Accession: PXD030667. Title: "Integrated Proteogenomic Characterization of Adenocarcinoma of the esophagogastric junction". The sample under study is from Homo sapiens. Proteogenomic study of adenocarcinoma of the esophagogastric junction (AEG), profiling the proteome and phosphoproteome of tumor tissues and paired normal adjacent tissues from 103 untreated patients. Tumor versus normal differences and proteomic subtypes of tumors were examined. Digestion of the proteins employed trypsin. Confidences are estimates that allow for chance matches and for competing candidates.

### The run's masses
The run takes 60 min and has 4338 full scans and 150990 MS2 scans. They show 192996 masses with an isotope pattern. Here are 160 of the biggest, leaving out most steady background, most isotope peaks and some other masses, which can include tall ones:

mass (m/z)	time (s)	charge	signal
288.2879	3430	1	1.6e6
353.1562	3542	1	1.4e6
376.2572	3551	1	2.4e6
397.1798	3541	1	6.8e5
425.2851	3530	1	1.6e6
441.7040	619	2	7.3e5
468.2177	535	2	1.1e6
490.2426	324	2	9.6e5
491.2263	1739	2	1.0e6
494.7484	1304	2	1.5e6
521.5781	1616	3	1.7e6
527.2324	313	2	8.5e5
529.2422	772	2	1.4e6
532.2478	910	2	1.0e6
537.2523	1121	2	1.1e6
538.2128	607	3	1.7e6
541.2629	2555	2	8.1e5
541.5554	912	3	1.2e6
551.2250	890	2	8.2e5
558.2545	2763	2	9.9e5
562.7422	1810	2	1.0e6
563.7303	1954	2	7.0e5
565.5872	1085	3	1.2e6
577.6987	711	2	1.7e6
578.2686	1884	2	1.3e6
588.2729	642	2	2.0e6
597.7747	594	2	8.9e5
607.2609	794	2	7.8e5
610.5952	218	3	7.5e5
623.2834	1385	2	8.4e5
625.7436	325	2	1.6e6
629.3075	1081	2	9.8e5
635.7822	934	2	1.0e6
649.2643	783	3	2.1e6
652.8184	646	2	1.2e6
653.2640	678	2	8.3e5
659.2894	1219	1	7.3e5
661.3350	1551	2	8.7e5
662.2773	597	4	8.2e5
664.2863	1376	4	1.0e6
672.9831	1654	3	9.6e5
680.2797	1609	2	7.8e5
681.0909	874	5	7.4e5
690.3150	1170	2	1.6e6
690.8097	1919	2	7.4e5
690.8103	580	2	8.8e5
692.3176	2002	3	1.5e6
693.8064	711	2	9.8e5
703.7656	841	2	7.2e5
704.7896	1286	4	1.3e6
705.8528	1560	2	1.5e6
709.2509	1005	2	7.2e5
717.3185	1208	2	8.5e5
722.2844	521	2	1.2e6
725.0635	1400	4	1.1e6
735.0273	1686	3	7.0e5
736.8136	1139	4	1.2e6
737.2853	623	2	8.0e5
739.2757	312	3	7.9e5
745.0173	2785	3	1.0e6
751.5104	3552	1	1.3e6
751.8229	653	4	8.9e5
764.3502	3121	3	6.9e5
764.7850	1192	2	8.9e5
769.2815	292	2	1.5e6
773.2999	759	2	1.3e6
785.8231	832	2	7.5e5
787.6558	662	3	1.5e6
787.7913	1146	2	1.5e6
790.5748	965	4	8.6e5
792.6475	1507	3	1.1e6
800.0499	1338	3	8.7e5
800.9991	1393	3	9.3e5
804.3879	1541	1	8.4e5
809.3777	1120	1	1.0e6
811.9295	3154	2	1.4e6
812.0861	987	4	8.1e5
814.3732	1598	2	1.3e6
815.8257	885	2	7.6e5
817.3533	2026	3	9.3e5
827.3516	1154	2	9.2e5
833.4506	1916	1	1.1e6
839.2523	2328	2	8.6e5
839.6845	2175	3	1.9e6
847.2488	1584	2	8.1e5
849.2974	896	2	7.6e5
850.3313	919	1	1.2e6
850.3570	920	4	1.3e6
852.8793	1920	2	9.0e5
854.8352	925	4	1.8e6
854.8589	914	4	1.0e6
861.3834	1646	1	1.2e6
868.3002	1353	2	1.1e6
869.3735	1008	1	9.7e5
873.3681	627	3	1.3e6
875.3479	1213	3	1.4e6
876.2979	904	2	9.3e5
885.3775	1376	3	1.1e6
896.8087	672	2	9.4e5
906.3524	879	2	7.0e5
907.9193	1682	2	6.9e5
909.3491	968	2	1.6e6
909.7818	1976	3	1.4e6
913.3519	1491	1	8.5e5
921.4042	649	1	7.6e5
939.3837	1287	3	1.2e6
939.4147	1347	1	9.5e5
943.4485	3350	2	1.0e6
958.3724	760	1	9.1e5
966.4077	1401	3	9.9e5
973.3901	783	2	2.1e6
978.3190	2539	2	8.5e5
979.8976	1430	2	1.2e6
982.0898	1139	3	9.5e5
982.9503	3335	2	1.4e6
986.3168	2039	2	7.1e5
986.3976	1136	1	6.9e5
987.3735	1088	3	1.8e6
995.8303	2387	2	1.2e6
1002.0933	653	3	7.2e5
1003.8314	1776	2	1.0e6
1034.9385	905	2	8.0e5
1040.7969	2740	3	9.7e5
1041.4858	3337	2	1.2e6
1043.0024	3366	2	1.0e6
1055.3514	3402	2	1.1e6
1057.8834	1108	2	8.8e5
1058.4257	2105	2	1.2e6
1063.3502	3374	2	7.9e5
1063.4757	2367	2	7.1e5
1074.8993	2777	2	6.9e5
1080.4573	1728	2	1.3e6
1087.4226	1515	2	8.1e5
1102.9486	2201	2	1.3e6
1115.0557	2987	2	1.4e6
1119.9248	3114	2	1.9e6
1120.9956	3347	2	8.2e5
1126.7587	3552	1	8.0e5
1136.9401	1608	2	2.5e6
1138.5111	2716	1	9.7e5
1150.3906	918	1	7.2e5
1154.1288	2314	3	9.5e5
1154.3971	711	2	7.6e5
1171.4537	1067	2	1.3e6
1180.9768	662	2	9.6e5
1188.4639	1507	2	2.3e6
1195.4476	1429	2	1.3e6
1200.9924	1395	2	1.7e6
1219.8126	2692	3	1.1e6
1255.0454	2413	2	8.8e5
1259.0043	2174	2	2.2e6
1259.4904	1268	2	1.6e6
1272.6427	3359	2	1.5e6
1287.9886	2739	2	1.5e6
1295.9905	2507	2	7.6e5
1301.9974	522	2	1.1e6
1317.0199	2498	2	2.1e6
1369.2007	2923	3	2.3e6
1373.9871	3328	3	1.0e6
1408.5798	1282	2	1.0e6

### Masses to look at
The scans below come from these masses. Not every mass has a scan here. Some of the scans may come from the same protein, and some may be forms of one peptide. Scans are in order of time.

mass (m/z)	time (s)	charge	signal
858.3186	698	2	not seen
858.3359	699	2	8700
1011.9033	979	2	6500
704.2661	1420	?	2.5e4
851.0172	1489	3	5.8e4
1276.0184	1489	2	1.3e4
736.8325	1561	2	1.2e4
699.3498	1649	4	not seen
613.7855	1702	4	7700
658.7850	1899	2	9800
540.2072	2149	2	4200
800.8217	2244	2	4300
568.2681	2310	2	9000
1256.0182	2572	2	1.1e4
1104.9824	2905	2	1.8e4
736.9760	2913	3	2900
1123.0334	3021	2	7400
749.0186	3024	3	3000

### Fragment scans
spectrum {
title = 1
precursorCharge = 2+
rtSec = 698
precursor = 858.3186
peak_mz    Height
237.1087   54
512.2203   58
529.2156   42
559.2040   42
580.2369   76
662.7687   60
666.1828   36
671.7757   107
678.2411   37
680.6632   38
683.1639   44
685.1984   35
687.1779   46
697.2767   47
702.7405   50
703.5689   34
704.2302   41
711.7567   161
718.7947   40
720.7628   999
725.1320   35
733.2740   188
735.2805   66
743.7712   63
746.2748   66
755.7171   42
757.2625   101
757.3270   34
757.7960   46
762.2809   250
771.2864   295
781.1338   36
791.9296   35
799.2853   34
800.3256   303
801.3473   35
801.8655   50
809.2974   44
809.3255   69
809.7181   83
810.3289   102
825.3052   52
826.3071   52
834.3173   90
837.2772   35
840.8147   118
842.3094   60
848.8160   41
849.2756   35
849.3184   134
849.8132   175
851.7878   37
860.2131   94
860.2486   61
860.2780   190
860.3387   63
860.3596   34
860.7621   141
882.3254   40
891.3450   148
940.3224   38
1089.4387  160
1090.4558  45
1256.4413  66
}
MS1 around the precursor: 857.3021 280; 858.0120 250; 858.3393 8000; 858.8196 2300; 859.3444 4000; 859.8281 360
What each peak is: y6+ at 559.2040 | y8+ +SS at 733.2740 | y9+ +T at 834.3173 | y10+ +G at 891.3450 | y12+ +PT at 1089.4387 | y13+ +S[Phospho] at 1256.4413 | y15++ +PS at 720.7628 | y16++ +T at 771.2864 | b8+ at 825.3052 | b9+ +G at 882.3254 | y15-H3PO4++ at 671.7757 | y15-H2O++ at 711.7567 | y16-H2O++ at 762.2809 | b6-H3PO4+ at 529.2156 | precursor-H3PO4++ at 809.3255 | precursor-H2O++ at 849.3184 | precursor-NH3++ at 849.8132 | b8+ M+1 at 826.3071
Possible identities:
1. SSTPSS[Phospho]PTGTSSSDSGGH [0.80]

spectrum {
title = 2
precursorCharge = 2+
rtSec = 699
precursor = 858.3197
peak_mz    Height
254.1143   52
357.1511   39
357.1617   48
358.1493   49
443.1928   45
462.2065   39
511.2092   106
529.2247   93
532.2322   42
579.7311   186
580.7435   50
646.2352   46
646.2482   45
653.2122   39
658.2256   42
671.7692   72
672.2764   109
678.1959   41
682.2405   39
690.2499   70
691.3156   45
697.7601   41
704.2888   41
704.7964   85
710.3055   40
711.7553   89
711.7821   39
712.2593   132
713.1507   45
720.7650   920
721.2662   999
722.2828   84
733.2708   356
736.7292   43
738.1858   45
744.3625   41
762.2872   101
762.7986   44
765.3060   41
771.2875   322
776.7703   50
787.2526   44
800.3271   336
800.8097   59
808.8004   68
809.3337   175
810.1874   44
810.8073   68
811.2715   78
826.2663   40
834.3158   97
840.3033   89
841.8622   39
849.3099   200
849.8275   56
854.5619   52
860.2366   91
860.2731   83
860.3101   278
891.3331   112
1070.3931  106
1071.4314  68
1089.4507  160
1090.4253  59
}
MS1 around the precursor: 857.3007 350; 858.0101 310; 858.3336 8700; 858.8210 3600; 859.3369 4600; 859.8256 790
What each peak is: y4+ at 357.1511 | y7+ +SSD at 646.2482 | y8+ +S at 733.2708 | y9+ +T at 834.3158 | y10+ +G at 891.3331 | y12+ +PT at 1089.4507 | y15++ +PSS[Phospho] at 720.7650 | y16++ +T at 771.2875 | b11+ at 1070.3931 | y12-H2O+ at 1071.4314 | y13-H3PO4++ at 579.7311 | y15-H3PO4++ at 671.7692 | y15-H2O++ at 711.7553 | y16-H2O++ at 762.2872 | b6-H3PO4+ at 529.2247 | precursor-H3PO4++ at 809.3337 | precursor-H2O++ at 849.3099 | y15-H3PO4++ M+1 at 672.2764 | y15-H2O++ M+1 at 712.2593 | y15++ M+1 at 721.2662
Possible identities:
1. SSTPSS[Phospho]PTGTSSSDSGGH [0.90]

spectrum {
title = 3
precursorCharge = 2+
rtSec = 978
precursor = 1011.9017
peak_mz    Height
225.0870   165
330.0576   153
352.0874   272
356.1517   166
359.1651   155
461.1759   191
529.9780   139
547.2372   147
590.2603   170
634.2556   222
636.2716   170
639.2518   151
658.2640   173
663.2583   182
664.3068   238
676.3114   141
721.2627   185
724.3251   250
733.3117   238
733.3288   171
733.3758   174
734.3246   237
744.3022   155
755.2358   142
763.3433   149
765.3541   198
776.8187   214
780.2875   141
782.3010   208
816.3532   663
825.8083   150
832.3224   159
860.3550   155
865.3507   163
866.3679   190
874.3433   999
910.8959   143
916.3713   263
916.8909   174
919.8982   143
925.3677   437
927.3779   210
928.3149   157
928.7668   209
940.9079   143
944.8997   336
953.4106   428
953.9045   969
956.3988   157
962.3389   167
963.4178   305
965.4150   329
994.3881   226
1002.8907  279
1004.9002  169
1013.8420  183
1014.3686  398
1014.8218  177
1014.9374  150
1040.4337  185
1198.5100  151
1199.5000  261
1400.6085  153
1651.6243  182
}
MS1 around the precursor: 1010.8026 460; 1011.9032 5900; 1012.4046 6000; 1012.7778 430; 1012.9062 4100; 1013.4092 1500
Relative to scan 2, the neutral mass is about 307.16 Da heavier. Moved by the same mass, divided by the ion's charge: that scan's y4+ to 664.3068 (y7+ here), y7+ to 953.4106 (y10+ here), y8+ to 1040.4337 (y11+ here), y10+ to 1198.5100 (y13+ here), y15++ to 874.3433 (y18++ here).
What each peak is: y7+ at 664.3068 | y9+ +SD at 866.3679 | y10+ +S at 953.4106 | y11+ +S at 1040.4337 | y13+ +GT at 1198.5100 | y16++ +S[Phospho]PT at 782.3010 | y17++ +S at 825.8083 | y18++ +P at 874.3433 | y16-H3PO4++ at 733.3117 | y17-H3PO4++ at 776.8187 | y18-H2O++ at 865.3507 | precursor-H2O++ at 1002.8907 | internal PSS[Phospho] at 352.0874
Possible identities:
1. SSTPSS[Phospho]PTGTSSSDSGGHHIG [0.60]
2. SSTPSSPT[Phospho]GTSSSDSGGHHIG [0.20]
These differ only in where the modification sits.

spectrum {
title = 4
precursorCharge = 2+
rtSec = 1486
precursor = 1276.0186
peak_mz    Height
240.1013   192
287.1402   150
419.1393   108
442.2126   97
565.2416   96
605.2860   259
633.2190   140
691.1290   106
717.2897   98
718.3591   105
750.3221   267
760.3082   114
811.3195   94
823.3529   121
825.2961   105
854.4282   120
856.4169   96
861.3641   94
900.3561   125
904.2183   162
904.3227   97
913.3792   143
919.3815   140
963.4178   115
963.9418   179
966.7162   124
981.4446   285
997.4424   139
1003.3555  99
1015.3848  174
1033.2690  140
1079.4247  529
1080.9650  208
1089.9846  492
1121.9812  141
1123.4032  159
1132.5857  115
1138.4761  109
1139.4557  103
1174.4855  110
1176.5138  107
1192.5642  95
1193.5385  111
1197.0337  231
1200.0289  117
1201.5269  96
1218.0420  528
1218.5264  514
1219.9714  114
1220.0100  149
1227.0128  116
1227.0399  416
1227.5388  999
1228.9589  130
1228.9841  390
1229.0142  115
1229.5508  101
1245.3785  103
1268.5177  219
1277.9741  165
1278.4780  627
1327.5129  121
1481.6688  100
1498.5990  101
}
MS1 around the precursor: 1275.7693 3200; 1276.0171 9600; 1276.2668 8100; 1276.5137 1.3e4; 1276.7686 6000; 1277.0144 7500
What each peak is: y7+ at 854.4282 | y11+ at 1192.5642 | y14+ +SSD at 1481.6688 | y22++ at 1138.4761 | y20-H3PO4++ at 997.4424 | precursor-H3PO4++ at 1227.0399 | precursor-H3PO4++ M+1 at 1227.5388
Possible identities:
1. SSTPSS[Phospho]PTGTSSSDSGGHHIGWGER [0.20]
2. S[Phospho]STPSSPTGTSSSDSGGHHIGWGER [0.15]
3. SSTPSSPTGTS[Phospho]SSDSGGHHIGWGER [0.15]
4. SSTPSSPT[Phospho]GTSSSDSGGHHIGWGER [0.10]
These differ only in where the modification sits.

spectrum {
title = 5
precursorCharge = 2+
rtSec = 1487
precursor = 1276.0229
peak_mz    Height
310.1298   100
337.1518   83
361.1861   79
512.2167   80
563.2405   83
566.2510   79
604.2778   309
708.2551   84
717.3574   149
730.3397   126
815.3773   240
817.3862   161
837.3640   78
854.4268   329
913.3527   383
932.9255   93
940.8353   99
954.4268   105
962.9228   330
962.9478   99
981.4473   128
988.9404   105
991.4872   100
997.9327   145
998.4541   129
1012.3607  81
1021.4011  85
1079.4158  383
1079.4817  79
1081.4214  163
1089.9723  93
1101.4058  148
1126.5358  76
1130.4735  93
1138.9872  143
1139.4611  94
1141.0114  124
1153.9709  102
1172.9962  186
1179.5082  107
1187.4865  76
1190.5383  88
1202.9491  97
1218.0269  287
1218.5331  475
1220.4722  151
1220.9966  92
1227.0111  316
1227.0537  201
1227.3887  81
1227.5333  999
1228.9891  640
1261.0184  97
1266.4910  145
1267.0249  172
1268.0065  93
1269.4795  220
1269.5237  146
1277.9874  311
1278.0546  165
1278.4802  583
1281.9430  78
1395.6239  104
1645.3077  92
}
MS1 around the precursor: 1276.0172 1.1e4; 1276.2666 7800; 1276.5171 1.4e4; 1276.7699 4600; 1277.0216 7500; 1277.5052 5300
What each peak is: y3+ +GER at 361.1861 | y5+ +GW at 604.2778 | y6+ +I at 717.3574 | y7+ +H at 854.4268 | y8+ +H at 991.4872 | y19++ at 962.9228 | y19-NH3++ at 954.4268 | y20-NH3++ at 997.9327 | y22-NH3++ at 1089.9723 | precursor-H3PO4++ at 1227.0537 | precursor-H2O++ at 1267.0249
Possible identities:
1. S[Phospho]STPSSPTGTSSSDSGGHHIGWGER [0.45]
2. SS[Phospho]TPSSPTGTSSSDSGGHHIGWGER [0.10]
3. SSTPSS[Phospho]PTGTSSSDSGGHHIGWGER [0.10]
4. SST[Phospho]PSSPTGTSSSDSGGHHIGWGER [0.10]
These differ only in where the modification sits.

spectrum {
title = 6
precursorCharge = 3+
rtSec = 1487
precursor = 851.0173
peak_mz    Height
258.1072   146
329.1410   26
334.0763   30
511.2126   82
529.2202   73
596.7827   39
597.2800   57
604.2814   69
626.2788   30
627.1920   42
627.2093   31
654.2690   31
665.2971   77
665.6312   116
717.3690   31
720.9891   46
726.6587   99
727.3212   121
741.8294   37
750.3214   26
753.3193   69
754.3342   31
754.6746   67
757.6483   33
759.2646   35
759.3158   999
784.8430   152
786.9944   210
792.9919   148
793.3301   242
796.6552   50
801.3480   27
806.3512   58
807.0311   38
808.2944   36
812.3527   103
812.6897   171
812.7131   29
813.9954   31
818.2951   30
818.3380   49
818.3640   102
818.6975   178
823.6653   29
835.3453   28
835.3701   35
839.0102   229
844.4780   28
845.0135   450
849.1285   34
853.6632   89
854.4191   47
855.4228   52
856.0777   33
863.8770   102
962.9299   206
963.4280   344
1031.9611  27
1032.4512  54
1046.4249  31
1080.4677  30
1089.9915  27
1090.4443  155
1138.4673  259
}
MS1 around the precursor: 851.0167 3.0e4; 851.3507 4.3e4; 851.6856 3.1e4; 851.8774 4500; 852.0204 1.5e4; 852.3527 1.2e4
What each peak is: y5+ at 604.2814 | y6+ +I at 717.3690 | y7+ +H at 854.4191 | y11++ at 596.7827 | y15++ at 784.8430 | y16++ +T at 835.3701 | y17++ +G at 863.8770 | y19++ +PT at 962.9299 | y20++ +S[Phospho] at 1046.4249 | y22++ +PS at 1138.4673 | y22+++ at 759.3158 | y23+++ +T at 792.9919 | b3-H2O+ at 258.1072 | b6-H3PO4+ at 529.2202 | b7-H3PO4+ at 626.2788 | b8-H3PO4+ at 727.3212 | precursor-H3PO4+++ at 818.3640 | precursor-H2O+++ at 845.0135 | y11++ M+1 at 597.2800 | y23+++ M+1 at 793.3301 | precursor-H3PO4+++ M+1 at 818.6975 | y19++ M+1 at 963.4280
Possible identities:
1. SSTPSS[Phospho]PTGTSSSDSGGHHIGWGER [0.85]

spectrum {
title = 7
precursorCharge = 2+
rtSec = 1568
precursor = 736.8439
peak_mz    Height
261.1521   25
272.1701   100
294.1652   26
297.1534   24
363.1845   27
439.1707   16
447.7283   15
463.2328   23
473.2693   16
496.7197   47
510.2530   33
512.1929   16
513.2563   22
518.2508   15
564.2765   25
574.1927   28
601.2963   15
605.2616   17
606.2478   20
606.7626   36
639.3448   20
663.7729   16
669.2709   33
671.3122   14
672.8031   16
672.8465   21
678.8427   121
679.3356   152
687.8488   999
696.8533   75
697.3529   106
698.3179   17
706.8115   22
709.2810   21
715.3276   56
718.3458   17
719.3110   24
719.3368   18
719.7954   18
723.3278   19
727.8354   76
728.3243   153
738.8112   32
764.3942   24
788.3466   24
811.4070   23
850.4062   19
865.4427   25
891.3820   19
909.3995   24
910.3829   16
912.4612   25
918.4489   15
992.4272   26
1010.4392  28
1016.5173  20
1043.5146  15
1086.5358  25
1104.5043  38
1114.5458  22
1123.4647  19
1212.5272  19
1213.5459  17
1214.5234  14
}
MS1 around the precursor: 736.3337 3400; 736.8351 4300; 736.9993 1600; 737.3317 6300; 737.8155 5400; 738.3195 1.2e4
What each peak is: y2+ +NK at 261.1521 | y4+ +MA at 463.2328 | y5+ +T at 564.2765 | y7+ +SL at 764.3942 | y8+ +T at 865.4427 | b2+ +RH at 294.1652 | b5+ +S[Phospho]FT at 709.2810 | b7+ +SL at 909.3995 | b8+ +T at 1010.4392 | b10+ +MA at 1212.5272 | b10++ at 606.7626 | b3-H3PO4+ at 363.1845 | b4-H3PO4+ at 510.2530 | b7-H3PO4+ at 811.4070 | b7-H2O+ at 891.3820 | b8-H3PO4+ at 912.4612 | b8-H2O+ at 992.4272 | b8-H2O++ at 496.7197 | b9-H3PO4+ at 1043.5146 | b9-H2O+ at 1123.4647 | b10-H3PO4+ at 1114.5458 | precursor-H3PO4++ at 687.8488 | precursor-H2O++ at 727.8354 | precursor-NH3++ at 728.3243
Possible identities:
1. RHS[Phospho]FTSLTMANK [0.99]

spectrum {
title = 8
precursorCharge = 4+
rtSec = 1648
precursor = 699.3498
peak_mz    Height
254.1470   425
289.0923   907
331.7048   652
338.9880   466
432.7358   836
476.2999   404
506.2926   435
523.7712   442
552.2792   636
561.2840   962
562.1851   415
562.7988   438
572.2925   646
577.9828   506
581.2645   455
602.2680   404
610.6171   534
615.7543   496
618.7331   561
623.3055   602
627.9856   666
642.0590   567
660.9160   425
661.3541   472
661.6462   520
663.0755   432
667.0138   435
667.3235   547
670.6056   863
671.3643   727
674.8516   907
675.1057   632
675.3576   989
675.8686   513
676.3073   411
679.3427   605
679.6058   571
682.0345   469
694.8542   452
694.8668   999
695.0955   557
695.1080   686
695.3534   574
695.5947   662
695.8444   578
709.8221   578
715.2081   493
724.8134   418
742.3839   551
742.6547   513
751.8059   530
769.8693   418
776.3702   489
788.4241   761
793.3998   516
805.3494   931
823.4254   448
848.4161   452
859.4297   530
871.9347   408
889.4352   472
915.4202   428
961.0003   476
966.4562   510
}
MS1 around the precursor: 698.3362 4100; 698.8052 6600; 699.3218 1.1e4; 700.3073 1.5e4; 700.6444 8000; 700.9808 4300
What each peak is: y15++ at 788.4241 | b17+++ at 623.3055 | y10-H2O++ at 523.7712 | y16-NH3++ at 823.4254 | y19-NH3++ at 961.0003 | b11-H3PO4++ at 561.2840 | precursor-H3PO4++++ at 674.8516 | precursor-H2O++++ at 694.8542 | precursor-NH3++++ at 695.0955 | precursor-H3PO4++++ M+1 at 675.1057 | precursor-H3PO4++++ M+2 at 675.3576 | precursor-H2O++++ M+1 at 695.1080 | precursor-H2O++++ M+2 at 695.3534
Possible identities:
1. S[Phospho]VRPIHSSTSSPTISIHEVGHTGVTK [0.20]
2. SVRPIHSSTSS[Phospho]PTISIHEVGHTGVTK [0.15]
These differ only in where the modification sits.

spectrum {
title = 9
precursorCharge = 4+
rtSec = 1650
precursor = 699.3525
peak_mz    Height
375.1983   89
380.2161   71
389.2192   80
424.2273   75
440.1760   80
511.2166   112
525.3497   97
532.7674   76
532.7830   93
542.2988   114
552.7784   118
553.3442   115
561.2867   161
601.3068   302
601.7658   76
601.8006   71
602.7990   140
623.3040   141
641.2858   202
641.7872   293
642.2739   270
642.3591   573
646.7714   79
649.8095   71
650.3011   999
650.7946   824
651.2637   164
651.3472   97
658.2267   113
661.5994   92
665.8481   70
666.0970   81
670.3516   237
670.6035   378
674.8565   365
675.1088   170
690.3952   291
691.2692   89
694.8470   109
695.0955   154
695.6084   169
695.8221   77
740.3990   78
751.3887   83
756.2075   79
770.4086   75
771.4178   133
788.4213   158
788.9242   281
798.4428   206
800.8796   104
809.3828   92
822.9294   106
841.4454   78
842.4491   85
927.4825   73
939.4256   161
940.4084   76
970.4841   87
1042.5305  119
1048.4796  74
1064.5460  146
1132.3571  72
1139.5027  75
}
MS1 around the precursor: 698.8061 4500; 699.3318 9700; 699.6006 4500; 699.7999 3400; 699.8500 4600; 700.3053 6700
What each peak is: y6+ at 642.3591 | y8+ +VG at 798.4428 | y9+ +E at 927.4825 | y10+ +H at 1064.5460 | y10++ at 532.7830 | y15++ at 788.4213 | b5+ at 553.3442 | b6+ +H at 690.3952 | b7++ +S at 389.2192 | b15++ at 809.3828 | b17+++ +IH at 623.3040 | y16-H3PO4++ at 822.9294 | b7-H2O++ at 380.2161 | b8-NH3++ at 424.2273 | b11-H3PO4++ at 561.2867 | b11-NH3++ at 601.7658 | b15-NH3++ at 800.8796 | a5+ at 525.3497 | precursor-H3PO4++++ at 674.8565 | precursor-H2O++++ at 694.8470 | precursor-NH3++++ at 695.0955 | precursor-H3PO4++++ M+1 at 675.1088 | y15++ M+1 at 788.9242
Possible identities:
1. SVRPIHSSTSS[Phospho]PTISIHEVGHTGVTK [0.65]
2. SVRPIHS[Phospho]STSSPTISIHEVGHTGVTK [0.10]
3. SVRPIHSS[Phospho]TSSPTISIHEVGHTGVTK [0.05]
4. SVRPIHSSTS[Phospho]SPTISIHEVGHTGVTK [0.05]
These differ only in where the modification sits.

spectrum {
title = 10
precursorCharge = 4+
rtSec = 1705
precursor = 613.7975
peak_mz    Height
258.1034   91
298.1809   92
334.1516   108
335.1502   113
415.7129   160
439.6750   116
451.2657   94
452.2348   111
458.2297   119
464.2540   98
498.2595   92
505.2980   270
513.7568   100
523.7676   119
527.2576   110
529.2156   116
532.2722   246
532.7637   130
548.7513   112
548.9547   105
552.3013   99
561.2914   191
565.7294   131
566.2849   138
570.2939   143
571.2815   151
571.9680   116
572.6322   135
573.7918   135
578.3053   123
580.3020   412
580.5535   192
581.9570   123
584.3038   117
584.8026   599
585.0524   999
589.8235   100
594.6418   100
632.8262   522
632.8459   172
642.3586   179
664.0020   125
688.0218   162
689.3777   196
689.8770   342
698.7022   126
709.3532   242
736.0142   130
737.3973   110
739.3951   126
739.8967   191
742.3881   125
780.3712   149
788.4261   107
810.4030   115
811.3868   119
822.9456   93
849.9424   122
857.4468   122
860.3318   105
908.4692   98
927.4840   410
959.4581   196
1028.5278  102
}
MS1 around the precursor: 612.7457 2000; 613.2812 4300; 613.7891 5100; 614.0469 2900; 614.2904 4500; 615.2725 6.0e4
What each peak is: y5+ at 505.2980 | y6+ +H at 642.3586 | y9+ +EVG at 927.4840 | y9++ at 464.2540 | y12++ +SIH at 632.8262 | y13++ +I at 689.3777 | y14++ +T at 739.8967 | y15++ +P at 788.4261 | y10-H2O++ at 523.7676 | y16-H3PO4++ at 822.9456 | b10-H2O++ at 529.2156 | internal ISIH at 451.2657
Possible identities:
1. PIHSSTSS[Phospho]PTISIHEVGHTGVTK [0.45]
2. PIHS[Phospho]STSSPTISIHEVGHTGVTK [0.15]
3. PIHSSTS[Phospho]SPTISIHEVGHTGVTK [0.10]
4. PIHSS[Phospho]TSSPTISIHEVGHTGVTK [0.10]
These differ only in where the modification sits.

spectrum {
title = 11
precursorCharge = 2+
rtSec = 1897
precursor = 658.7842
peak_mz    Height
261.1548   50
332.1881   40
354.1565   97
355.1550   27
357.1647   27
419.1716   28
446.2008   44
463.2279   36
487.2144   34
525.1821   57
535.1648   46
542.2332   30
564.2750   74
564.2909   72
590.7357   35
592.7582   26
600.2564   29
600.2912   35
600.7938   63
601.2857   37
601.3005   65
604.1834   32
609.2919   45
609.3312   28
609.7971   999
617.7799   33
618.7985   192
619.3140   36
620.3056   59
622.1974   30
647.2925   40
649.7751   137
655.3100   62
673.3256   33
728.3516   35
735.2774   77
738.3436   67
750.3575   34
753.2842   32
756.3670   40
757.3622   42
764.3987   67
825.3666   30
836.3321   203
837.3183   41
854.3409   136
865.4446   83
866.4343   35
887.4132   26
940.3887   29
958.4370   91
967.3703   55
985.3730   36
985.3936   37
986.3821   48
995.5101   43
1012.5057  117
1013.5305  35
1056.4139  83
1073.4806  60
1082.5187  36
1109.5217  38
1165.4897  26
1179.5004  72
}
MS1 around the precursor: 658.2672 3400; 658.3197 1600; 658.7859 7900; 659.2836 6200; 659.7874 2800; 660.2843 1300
Against scan 7, the neutral mass is about 156.12 Da lighter. Recurring here: that scan's y2+, y4+, y5+, y7+ and y8+. Shifted by that mass: that scan's b7+ to 753.2842 (b6+ here), b10+ to 1056.4139 (b9+ here).
What each peak is: y2+ +NK at 261.1548 | y3+ +A at 332.1881 | y4+ +M at 463.2279 | y5+ +T at 564.2750 | y7+ +SL at 764.3987 | y8+ +T at 865.4446 | y9+ +F at 1012.5057 | y10+ +S[Phospho] at 1179.5004 | b6+ at 753.2842 | b7+ +T at 854.3409 | b8+ +M at 985.3936 | b9+ +A at 1056.4139 | y4-NH3+ at 446.2008 | b3-H3PO4+ at 354.1565 | b4-H2O+ at 535.1648 | b5-H3PO4+ at 542.2332 | b5-H2O+ at 622.1974 | b6-H3PO4+ at 655.3100 | b6-H2O+ at 735.2774 | b7-H3PO4+ at 756.3670 | b7-H2O+ at 836.3321 | b8-H3PO4+ at 887.4132 | b8-H2O+ at 967.3703 | b9-H3PO4+ at 958.4370 | precursor-H3PO4++ at 609.7971 | precursor-H2O++ at 649.7751
Possible identities:
1. HS[Phospho]FTSLTMANK [0.99]

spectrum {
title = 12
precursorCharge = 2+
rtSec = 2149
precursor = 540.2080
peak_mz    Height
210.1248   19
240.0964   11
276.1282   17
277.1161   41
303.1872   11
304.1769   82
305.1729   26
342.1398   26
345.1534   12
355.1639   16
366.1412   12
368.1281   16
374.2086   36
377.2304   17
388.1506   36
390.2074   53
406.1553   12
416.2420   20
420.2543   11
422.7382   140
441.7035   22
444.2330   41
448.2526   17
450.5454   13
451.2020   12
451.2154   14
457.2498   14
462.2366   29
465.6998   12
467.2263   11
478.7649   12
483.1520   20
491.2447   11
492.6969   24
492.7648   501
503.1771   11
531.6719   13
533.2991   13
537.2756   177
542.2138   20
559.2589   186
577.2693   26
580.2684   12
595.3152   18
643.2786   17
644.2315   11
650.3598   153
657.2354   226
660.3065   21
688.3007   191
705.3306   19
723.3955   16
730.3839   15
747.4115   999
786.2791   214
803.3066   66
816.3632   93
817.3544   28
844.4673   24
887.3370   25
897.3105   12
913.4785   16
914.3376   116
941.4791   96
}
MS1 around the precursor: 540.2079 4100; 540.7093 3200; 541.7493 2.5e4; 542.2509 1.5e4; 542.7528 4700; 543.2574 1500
What each peak is: b2+ +RF at 304.1769 | b4+ +S[Phospho]A at 542.2138 | b5+ +D at 657.2354 | b6+ +E at 786.2791 | b7+ +Q at 914.3376 | y2-NH3+ at 277.1161 | y3-NH3+ at 406.1553 | b4-H3PO4+ at 444.2330 | b5-H3PO4+ at 559.2589 | b6-H3PO4+ at 688.3007 | b7-H3PO4+ at 816.3632 | b7-NH3+ at 897.3105
Possible identities:
1. RFS[Phospho]ADEQF [0.99]

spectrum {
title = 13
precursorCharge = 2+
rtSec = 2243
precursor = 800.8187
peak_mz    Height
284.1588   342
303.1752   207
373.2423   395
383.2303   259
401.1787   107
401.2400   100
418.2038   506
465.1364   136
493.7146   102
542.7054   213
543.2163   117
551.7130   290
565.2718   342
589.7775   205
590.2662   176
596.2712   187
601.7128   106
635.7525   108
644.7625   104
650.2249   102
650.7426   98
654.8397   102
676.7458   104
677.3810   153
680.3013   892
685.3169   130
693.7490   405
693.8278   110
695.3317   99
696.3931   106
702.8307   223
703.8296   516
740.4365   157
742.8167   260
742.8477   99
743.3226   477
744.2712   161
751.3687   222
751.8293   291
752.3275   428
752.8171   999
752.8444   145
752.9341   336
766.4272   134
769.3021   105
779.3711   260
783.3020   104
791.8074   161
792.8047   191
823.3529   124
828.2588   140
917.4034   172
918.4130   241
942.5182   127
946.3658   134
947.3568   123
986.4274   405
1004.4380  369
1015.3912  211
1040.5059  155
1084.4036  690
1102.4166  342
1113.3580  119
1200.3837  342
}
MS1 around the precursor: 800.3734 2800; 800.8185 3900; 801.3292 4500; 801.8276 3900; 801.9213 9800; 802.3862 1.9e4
What each peak is: y2+ +QR at 303.1752 | y3+ +D at 418.2038 | y4+ +F at 565.2718 | y5+ +D at 680.3013 | y6+ +V at 779.3711 | y7+ +S[Phospho] at 946.3658 | y8+ +S[Phospho] at 1113.3580 | y9+ +S at 1200.3837 | y10++ +V at 650.2249 | y11++ +S at 693.7490 | y12++ +T at 744.2712 | b4+ at 401.2400 | y3-NH3+ at 401.1787 | y8-H3PO4+ at 1015.3912 | y9-H3PO4+ at 1102.4166 | y9-H3PO4++ at 551.7130 | y11-H3PO4++ at 644.7625 | b3-H2O+ at 284.1588 | b4-H2O+ at 383.2303 | b8-H3PO4+ at 823.3529 | a4+ at 373.2423 | precursor-H3PO4++ at 751.8293 | precursor-H2O++ at 791.8074 | precursor-H3PO4++ M+1 at 752.3275
Possible identities:
1. LTSVSS[Phospho]S[Phospho]VDFDQR [0.95]

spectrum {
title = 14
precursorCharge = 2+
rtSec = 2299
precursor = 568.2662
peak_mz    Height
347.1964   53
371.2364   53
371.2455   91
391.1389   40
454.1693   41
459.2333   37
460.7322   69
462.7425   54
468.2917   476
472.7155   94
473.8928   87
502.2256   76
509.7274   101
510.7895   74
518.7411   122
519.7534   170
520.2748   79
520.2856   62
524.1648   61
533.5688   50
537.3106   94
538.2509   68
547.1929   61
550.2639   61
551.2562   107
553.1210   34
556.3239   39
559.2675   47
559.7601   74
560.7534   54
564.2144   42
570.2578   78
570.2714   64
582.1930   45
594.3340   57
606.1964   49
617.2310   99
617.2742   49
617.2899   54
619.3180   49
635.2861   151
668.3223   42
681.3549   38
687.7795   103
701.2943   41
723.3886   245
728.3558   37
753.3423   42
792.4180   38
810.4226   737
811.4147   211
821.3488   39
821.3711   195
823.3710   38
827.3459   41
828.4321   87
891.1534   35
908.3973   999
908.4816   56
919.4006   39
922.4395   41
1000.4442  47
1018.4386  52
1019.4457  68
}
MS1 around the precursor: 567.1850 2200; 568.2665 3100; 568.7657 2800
What each peak is: y3+ +PVR at 371.2364 | y4+ +P at 468.2917 | y5+ +S[Phospho] at 635.2861 | y6+ +W at 821.3711 | y7+ +S at 908.3973 | y8++ +Q at 518.7411 | y5-H3PO4+ at 537.3106 | y5-H2O+ at 617.2742 | y6-H3PO4+ at 723.3886 | y7-H3PO4+ at 810.4226 | y8-H2O+ at 1018.4386 | y8-NH3+ at 1019.4457 | y8-H2O++ at 509.7274 | b5-H3PO4+ at 570.2714 | precursor-H2O++ at 559.2675 | precursor-NH3++ at 559.7601
Possible identities:
1. VQSWS[Phospho]PPVR [0.99]

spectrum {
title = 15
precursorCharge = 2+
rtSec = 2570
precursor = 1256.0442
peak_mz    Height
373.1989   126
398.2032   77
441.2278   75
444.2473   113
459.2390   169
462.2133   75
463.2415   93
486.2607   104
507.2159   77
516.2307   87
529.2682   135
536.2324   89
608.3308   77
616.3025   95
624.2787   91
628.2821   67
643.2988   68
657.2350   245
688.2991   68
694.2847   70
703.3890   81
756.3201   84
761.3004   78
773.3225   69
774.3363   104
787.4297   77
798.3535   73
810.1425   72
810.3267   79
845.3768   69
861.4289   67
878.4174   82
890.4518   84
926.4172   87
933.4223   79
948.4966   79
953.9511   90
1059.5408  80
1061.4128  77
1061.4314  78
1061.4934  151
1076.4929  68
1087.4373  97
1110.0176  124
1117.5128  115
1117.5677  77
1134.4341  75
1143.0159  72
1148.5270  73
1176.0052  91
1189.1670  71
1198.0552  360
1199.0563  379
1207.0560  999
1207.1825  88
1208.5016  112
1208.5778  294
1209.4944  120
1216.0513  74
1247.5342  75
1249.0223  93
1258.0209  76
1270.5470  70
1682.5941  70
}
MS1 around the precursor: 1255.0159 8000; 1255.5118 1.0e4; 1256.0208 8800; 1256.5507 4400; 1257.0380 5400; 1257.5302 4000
What each peak is: y5+ at 529.2682 | y6+ +S at 616.3025 | y12+ at 1117.5128 | b5+ at 657.2350 | b8+ +EQF at 1061.4128 | y14-H2O++ at 643.2988 | b3-H3PO4+ at 373.1989 | b6-H3PO4+ at 688.2991 | b20-NH3++ at 1087.4373 | precursor-H3PO4++ at 1207.0560 | precursor-NH3++ at 1247.5342
Possible identities:
1. RFS[Phospho]ADEQFFSVGQAASSSAHSSK [0.90]

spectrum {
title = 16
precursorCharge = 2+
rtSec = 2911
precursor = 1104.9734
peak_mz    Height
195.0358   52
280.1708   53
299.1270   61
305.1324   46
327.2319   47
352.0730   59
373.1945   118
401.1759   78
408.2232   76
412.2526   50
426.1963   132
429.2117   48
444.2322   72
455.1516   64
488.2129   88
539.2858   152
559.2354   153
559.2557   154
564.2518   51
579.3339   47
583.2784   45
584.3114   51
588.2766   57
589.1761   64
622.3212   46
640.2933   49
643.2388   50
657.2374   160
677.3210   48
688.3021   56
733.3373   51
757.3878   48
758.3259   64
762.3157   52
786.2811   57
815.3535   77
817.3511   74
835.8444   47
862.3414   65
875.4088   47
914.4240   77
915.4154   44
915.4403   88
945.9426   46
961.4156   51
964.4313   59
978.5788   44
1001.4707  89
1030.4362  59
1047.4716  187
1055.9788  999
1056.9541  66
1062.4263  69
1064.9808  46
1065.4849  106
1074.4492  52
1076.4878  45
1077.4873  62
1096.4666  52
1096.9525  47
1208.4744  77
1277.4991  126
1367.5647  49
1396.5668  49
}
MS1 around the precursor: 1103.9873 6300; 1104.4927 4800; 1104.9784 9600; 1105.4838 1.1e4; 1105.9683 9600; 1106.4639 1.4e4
What each peak is: y4+ at 401.1759 | y5+ +S at 488.2129 | y6+ +A at 559.2557 | y9+ +GQA at 815.3535 | y10+ +V at 914.4240 | y11+ +S at 1001.4707 | b5+ at 657.2374 | b6+ +E at 786.2811 | b9+ +QFF at 1208.4744 | b3-H3PO4+ at 373.1945 | b4-H3PO4+ at 444.2322 | b6-H3PO4+ at 688.3021 | b10-H2O+ at 1277.4991 | b12-H3PO4++ at 677.3210 | b14-NH3++ at 817.3511 | precursor-H3PO4++ at 1055.9788 | precursor-NH3++ at 1096.4666
Possible identities:
1. RFS[Phospho]ADEQFFSVGQAASSSAH [0.99]

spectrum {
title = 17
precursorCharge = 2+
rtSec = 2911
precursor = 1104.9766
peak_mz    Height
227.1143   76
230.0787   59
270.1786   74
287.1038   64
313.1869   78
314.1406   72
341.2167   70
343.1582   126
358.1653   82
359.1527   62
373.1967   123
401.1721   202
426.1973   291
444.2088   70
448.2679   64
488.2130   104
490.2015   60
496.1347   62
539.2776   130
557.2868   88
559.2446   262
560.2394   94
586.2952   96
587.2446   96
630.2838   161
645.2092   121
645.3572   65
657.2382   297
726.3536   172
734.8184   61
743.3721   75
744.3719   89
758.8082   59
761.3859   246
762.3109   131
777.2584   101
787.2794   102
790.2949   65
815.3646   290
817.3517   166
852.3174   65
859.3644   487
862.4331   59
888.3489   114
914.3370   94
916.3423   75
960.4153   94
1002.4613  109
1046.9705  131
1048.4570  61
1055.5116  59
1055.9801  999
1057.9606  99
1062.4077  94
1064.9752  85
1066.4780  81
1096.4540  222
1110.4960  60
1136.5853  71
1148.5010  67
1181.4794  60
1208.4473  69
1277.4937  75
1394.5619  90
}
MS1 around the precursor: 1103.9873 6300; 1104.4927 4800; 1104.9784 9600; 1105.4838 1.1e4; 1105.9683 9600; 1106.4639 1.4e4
The same precursor as scan 16 and at about the same time. The peaks in common include that scan's b5+, y4+, y5+, y6+ and y9+.
What each peak is: y2+ +AH at 227.1143 | y3+ +S at 314.1406 | y4+ +S at 401.1721 | y5+ +S at 488.2130 | y6+ +A at 559.2446 | y7+ +A at 630.2838 | y9+ +GQ at 815.3646 | b5+ at 657.2382 | b7+ +EQ at 914.3370 | b11+ at 1394.5619 | b3-H3PO4+ at 373.1967 | b9-H3PO4+ at 1110.4960 | b10-H2O+ at 1277.4937 | b14-NH3++ at 817.3517 | precursor-H3PO4++ at 1055.9801 | precursor-NH3++ at 1096.4540
Possible identities:
1. RFS[Phospho]ADEQFFSVGQAASSSAH [0.99]

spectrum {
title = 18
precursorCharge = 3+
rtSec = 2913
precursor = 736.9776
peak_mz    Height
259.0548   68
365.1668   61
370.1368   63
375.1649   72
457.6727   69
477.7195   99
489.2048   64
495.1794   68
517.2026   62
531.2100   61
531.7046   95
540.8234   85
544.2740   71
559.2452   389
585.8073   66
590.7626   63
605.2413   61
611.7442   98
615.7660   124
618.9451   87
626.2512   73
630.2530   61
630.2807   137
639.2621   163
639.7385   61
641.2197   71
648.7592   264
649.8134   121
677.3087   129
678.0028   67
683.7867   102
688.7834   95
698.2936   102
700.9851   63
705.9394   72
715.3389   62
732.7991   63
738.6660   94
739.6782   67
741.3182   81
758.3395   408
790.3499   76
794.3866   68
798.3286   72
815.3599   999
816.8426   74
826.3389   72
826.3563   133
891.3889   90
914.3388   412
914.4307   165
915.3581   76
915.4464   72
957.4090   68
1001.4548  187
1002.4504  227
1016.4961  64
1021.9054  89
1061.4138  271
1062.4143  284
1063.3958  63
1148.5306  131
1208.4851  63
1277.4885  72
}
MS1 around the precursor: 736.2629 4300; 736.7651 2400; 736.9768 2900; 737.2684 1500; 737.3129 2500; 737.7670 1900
Same neutral mass as scan 16, at another charge and at about the same time. Shared peaks include scan 16's b9+, y6+, y9+, y10+ and y11+.
What each peak is: y6+ at 559.2452 | y7+ +A at 630.2807 | y8+ +Q at 758.3395 | y9+ +G at 815.3599 | y10+ +V at 914.4307 | y11+ +S at 1001.4548 | y12+ +F at 1148.5306 | b7+ at 914.3388 | b7++ at 457.6727 | b8+ +F at 1061.4138 | b8++ at 531.2100 | b9+ +F at 1208.4851 | y8-NH3+ at 741.3182 | y9-NH3+ at 798.3286 | b10-H2O+ at 1277.4885 | b10-H2O++ at 639.2621 | b10-NH3++ at 639.7385 | b11-H2O++ at 688.7834 | b12-H3PO4++ at 677.3087 | b14-H2O++ at 816.8426 | y11+ M+1 at 1002.4504 | b8+ M+1 at 1062.4143
Possible identities:
1. RFS[Phospho]ADEQFFSVGQAASSSAH [0.90]

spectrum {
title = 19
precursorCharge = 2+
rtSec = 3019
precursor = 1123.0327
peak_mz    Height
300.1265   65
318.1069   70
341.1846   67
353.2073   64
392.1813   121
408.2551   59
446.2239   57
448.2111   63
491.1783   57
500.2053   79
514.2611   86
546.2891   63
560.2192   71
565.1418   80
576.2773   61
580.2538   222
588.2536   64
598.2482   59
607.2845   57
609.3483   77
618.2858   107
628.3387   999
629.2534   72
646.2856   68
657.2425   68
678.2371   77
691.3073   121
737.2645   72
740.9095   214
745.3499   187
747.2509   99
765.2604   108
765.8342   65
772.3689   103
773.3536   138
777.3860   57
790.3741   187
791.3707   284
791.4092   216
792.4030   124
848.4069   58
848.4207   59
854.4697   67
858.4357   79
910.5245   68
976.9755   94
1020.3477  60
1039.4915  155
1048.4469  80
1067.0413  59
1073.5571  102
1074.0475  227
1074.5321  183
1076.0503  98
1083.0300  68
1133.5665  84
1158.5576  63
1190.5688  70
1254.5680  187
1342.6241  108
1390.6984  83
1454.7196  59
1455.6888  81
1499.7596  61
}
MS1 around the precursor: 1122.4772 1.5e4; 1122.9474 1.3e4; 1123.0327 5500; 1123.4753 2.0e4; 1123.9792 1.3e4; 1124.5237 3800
What each peak is: y6+ at 628.3387 | y7+ +Y at 791.4092 | y9+ +TM[Oxidation] at 1039.4915 | y12+ +GGT at 1254.5680 | y15++ +VLS at 777.3860 | b3+ +DLY at 392.1813 | b6+ +ANN at 691.3073 | b7+ +V at 790.3741 | y5-NH3+ at 514.2611 | y11-CH4SO+ at 1133.5665 | y14-CH4SO+ at 1390.6984 | b7-H2O+ at 772.3689 | b7-NH3+ at 773.3536 | b7+ M+1 at 791.3707
Possible identities:
1. DLYANNVLSGGTTM[Oxidation]YPGIADR at M+1 [0.90]

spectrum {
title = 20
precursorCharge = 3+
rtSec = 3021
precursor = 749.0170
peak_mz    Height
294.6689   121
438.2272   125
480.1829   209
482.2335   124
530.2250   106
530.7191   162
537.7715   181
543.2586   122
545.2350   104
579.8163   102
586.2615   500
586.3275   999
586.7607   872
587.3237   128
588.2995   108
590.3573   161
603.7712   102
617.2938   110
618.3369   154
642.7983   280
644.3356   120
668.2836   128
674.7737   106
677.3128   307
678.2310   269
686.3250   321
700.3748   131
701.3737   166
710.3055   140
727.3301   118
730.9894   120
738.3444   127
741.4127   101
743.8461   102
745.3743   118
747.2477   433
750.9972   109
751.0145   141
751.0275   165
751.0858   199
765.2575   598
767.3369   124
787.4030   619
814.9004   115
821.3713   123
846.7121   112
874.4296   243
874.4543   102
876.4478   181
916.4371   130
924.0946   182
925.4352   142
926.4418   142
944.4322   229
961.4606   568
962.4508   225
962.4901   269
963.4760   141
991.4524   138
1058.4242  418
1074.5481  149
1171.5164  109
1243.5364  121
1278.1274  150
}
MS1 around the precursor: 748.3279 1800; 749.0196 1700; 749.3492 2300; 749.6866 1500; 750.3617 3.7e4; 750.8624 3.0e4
What each peak is: y6+ at 586.3275 | y7+ +N at 700.3748 | y8+ +S at 787.4030 | y9+ +S at 874.4296 | y10+ +S at 961.4606 | y11+ +I at 1074.5481 | y11++ at 537.7715 | b5+ at 678.2310 | b6+ +S at 765.2575 | b8++ +PP at 480.1829 | b9+ +V at 1058.4242 | b10+ +L at 1171.5164 | b10++ at 586.2615 | b11++ +I at 642.7983 | b12++ +S at 686.3250 | y10-NH3+ at 944.4322 | y19-NH3++ at 962.4901 | b6-H2O+ at 747.2477 | b12-H2O++ at 677.3128 | b15-H2O++ at 821.3713 | b19-H2O++ at 991.4524
Possible identities:
1. HS[Phospho]MEISPPVLISSSNPTAAAR [0.95]
2. HSMEIS[Phospho]PPVLISSSNPTAAAR [0.05]
These differ only in where the modification sits.

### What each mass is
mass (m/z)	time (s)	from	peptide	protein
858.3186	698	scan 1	SSTPSS[Phospho]PTGTSSSDSGGH (uncertain)	PHKA2, if the peptide is right
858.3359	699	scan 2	SSTPSS[Phospho]PTGTSSSDSGGH	PHKA2
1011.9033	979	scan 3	SSTPSS[Phospho]PTGTSSSDSGGHHIG (site uncertain)	PHKA2
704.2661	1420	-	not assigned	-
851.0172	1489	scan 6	SSTPSS[Phospho]PTGTSSSDSGGHHIGWGER	PHKA2
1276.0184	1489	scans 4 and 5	S[Phospho]STPSSPTGTSSSDSGGHHIGWGER (only a guess)	PHKA2, if the peptide is right
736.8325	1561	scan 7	RHS[Phospho]FTSLTMANK	SH3RF1
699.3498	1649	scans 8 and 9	SVRPIHSSTSS[Phospho]PTISIHEVGHTGVTK (site uncertain)	PHKA2
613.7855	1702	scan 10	PIHSSTSS[Phospho]PTISIHEVGHTGVTK (only a guess)	PHKA2, if the peptide is right
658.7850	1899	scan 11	HS[Phospho]FTSLTMANK	SH3RF1
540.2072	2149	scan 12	RFS[Phospho]ADEQF	PHKA2
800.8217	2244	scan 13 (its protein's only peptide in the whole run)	LTSVSS[Phospho]S[Phospho]VDFDQR	TMEM63B (rests on one peptide)
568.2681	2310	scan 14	VQSWS[Phospho]PPVR	SH3RF1
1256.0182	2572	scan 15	RFS[Phospho]ADEQFFSVGQAASSSAHSSK	PHKA2
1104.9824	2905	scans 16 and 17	RFS[Phospho]ADEQFFSVGQAASSSAH	PHKA2
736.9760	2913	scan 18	RFS[Phospho]ADEQFFSVGQAASSSAH	PHKA2
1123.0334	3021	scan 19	DLYANNVLSGGTTM[Oxidation]YPGIADR at M+1	ACTA2 (or a close relative)
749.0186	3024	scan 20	HS[Phospho]MEISPPVLISSSNPTAAAR (site uncertain)	SH3RF1

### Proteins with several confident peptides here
- Scans 2, 3, 6, 9, 12, 15, 16, 17 and 18: 7 peptides of Phosphorylase b kinase regulatory subunit alpha, liver isoform (PHKA2, P46019). These scans cover residues 969-994, 1013-1035 and 1039-1063 of its 1235 residues. Scans 1, 4, 5, 8 and 10 may belong here too.
- Scans 7, 11, 14 and 20: 4 peptides of E3 ubiquitin-protein ligase SH3RF1 (SH3RF1, Q7Z6J0). These scans cover residues 123-131, 302-313 and 322-342 of its 888 residues.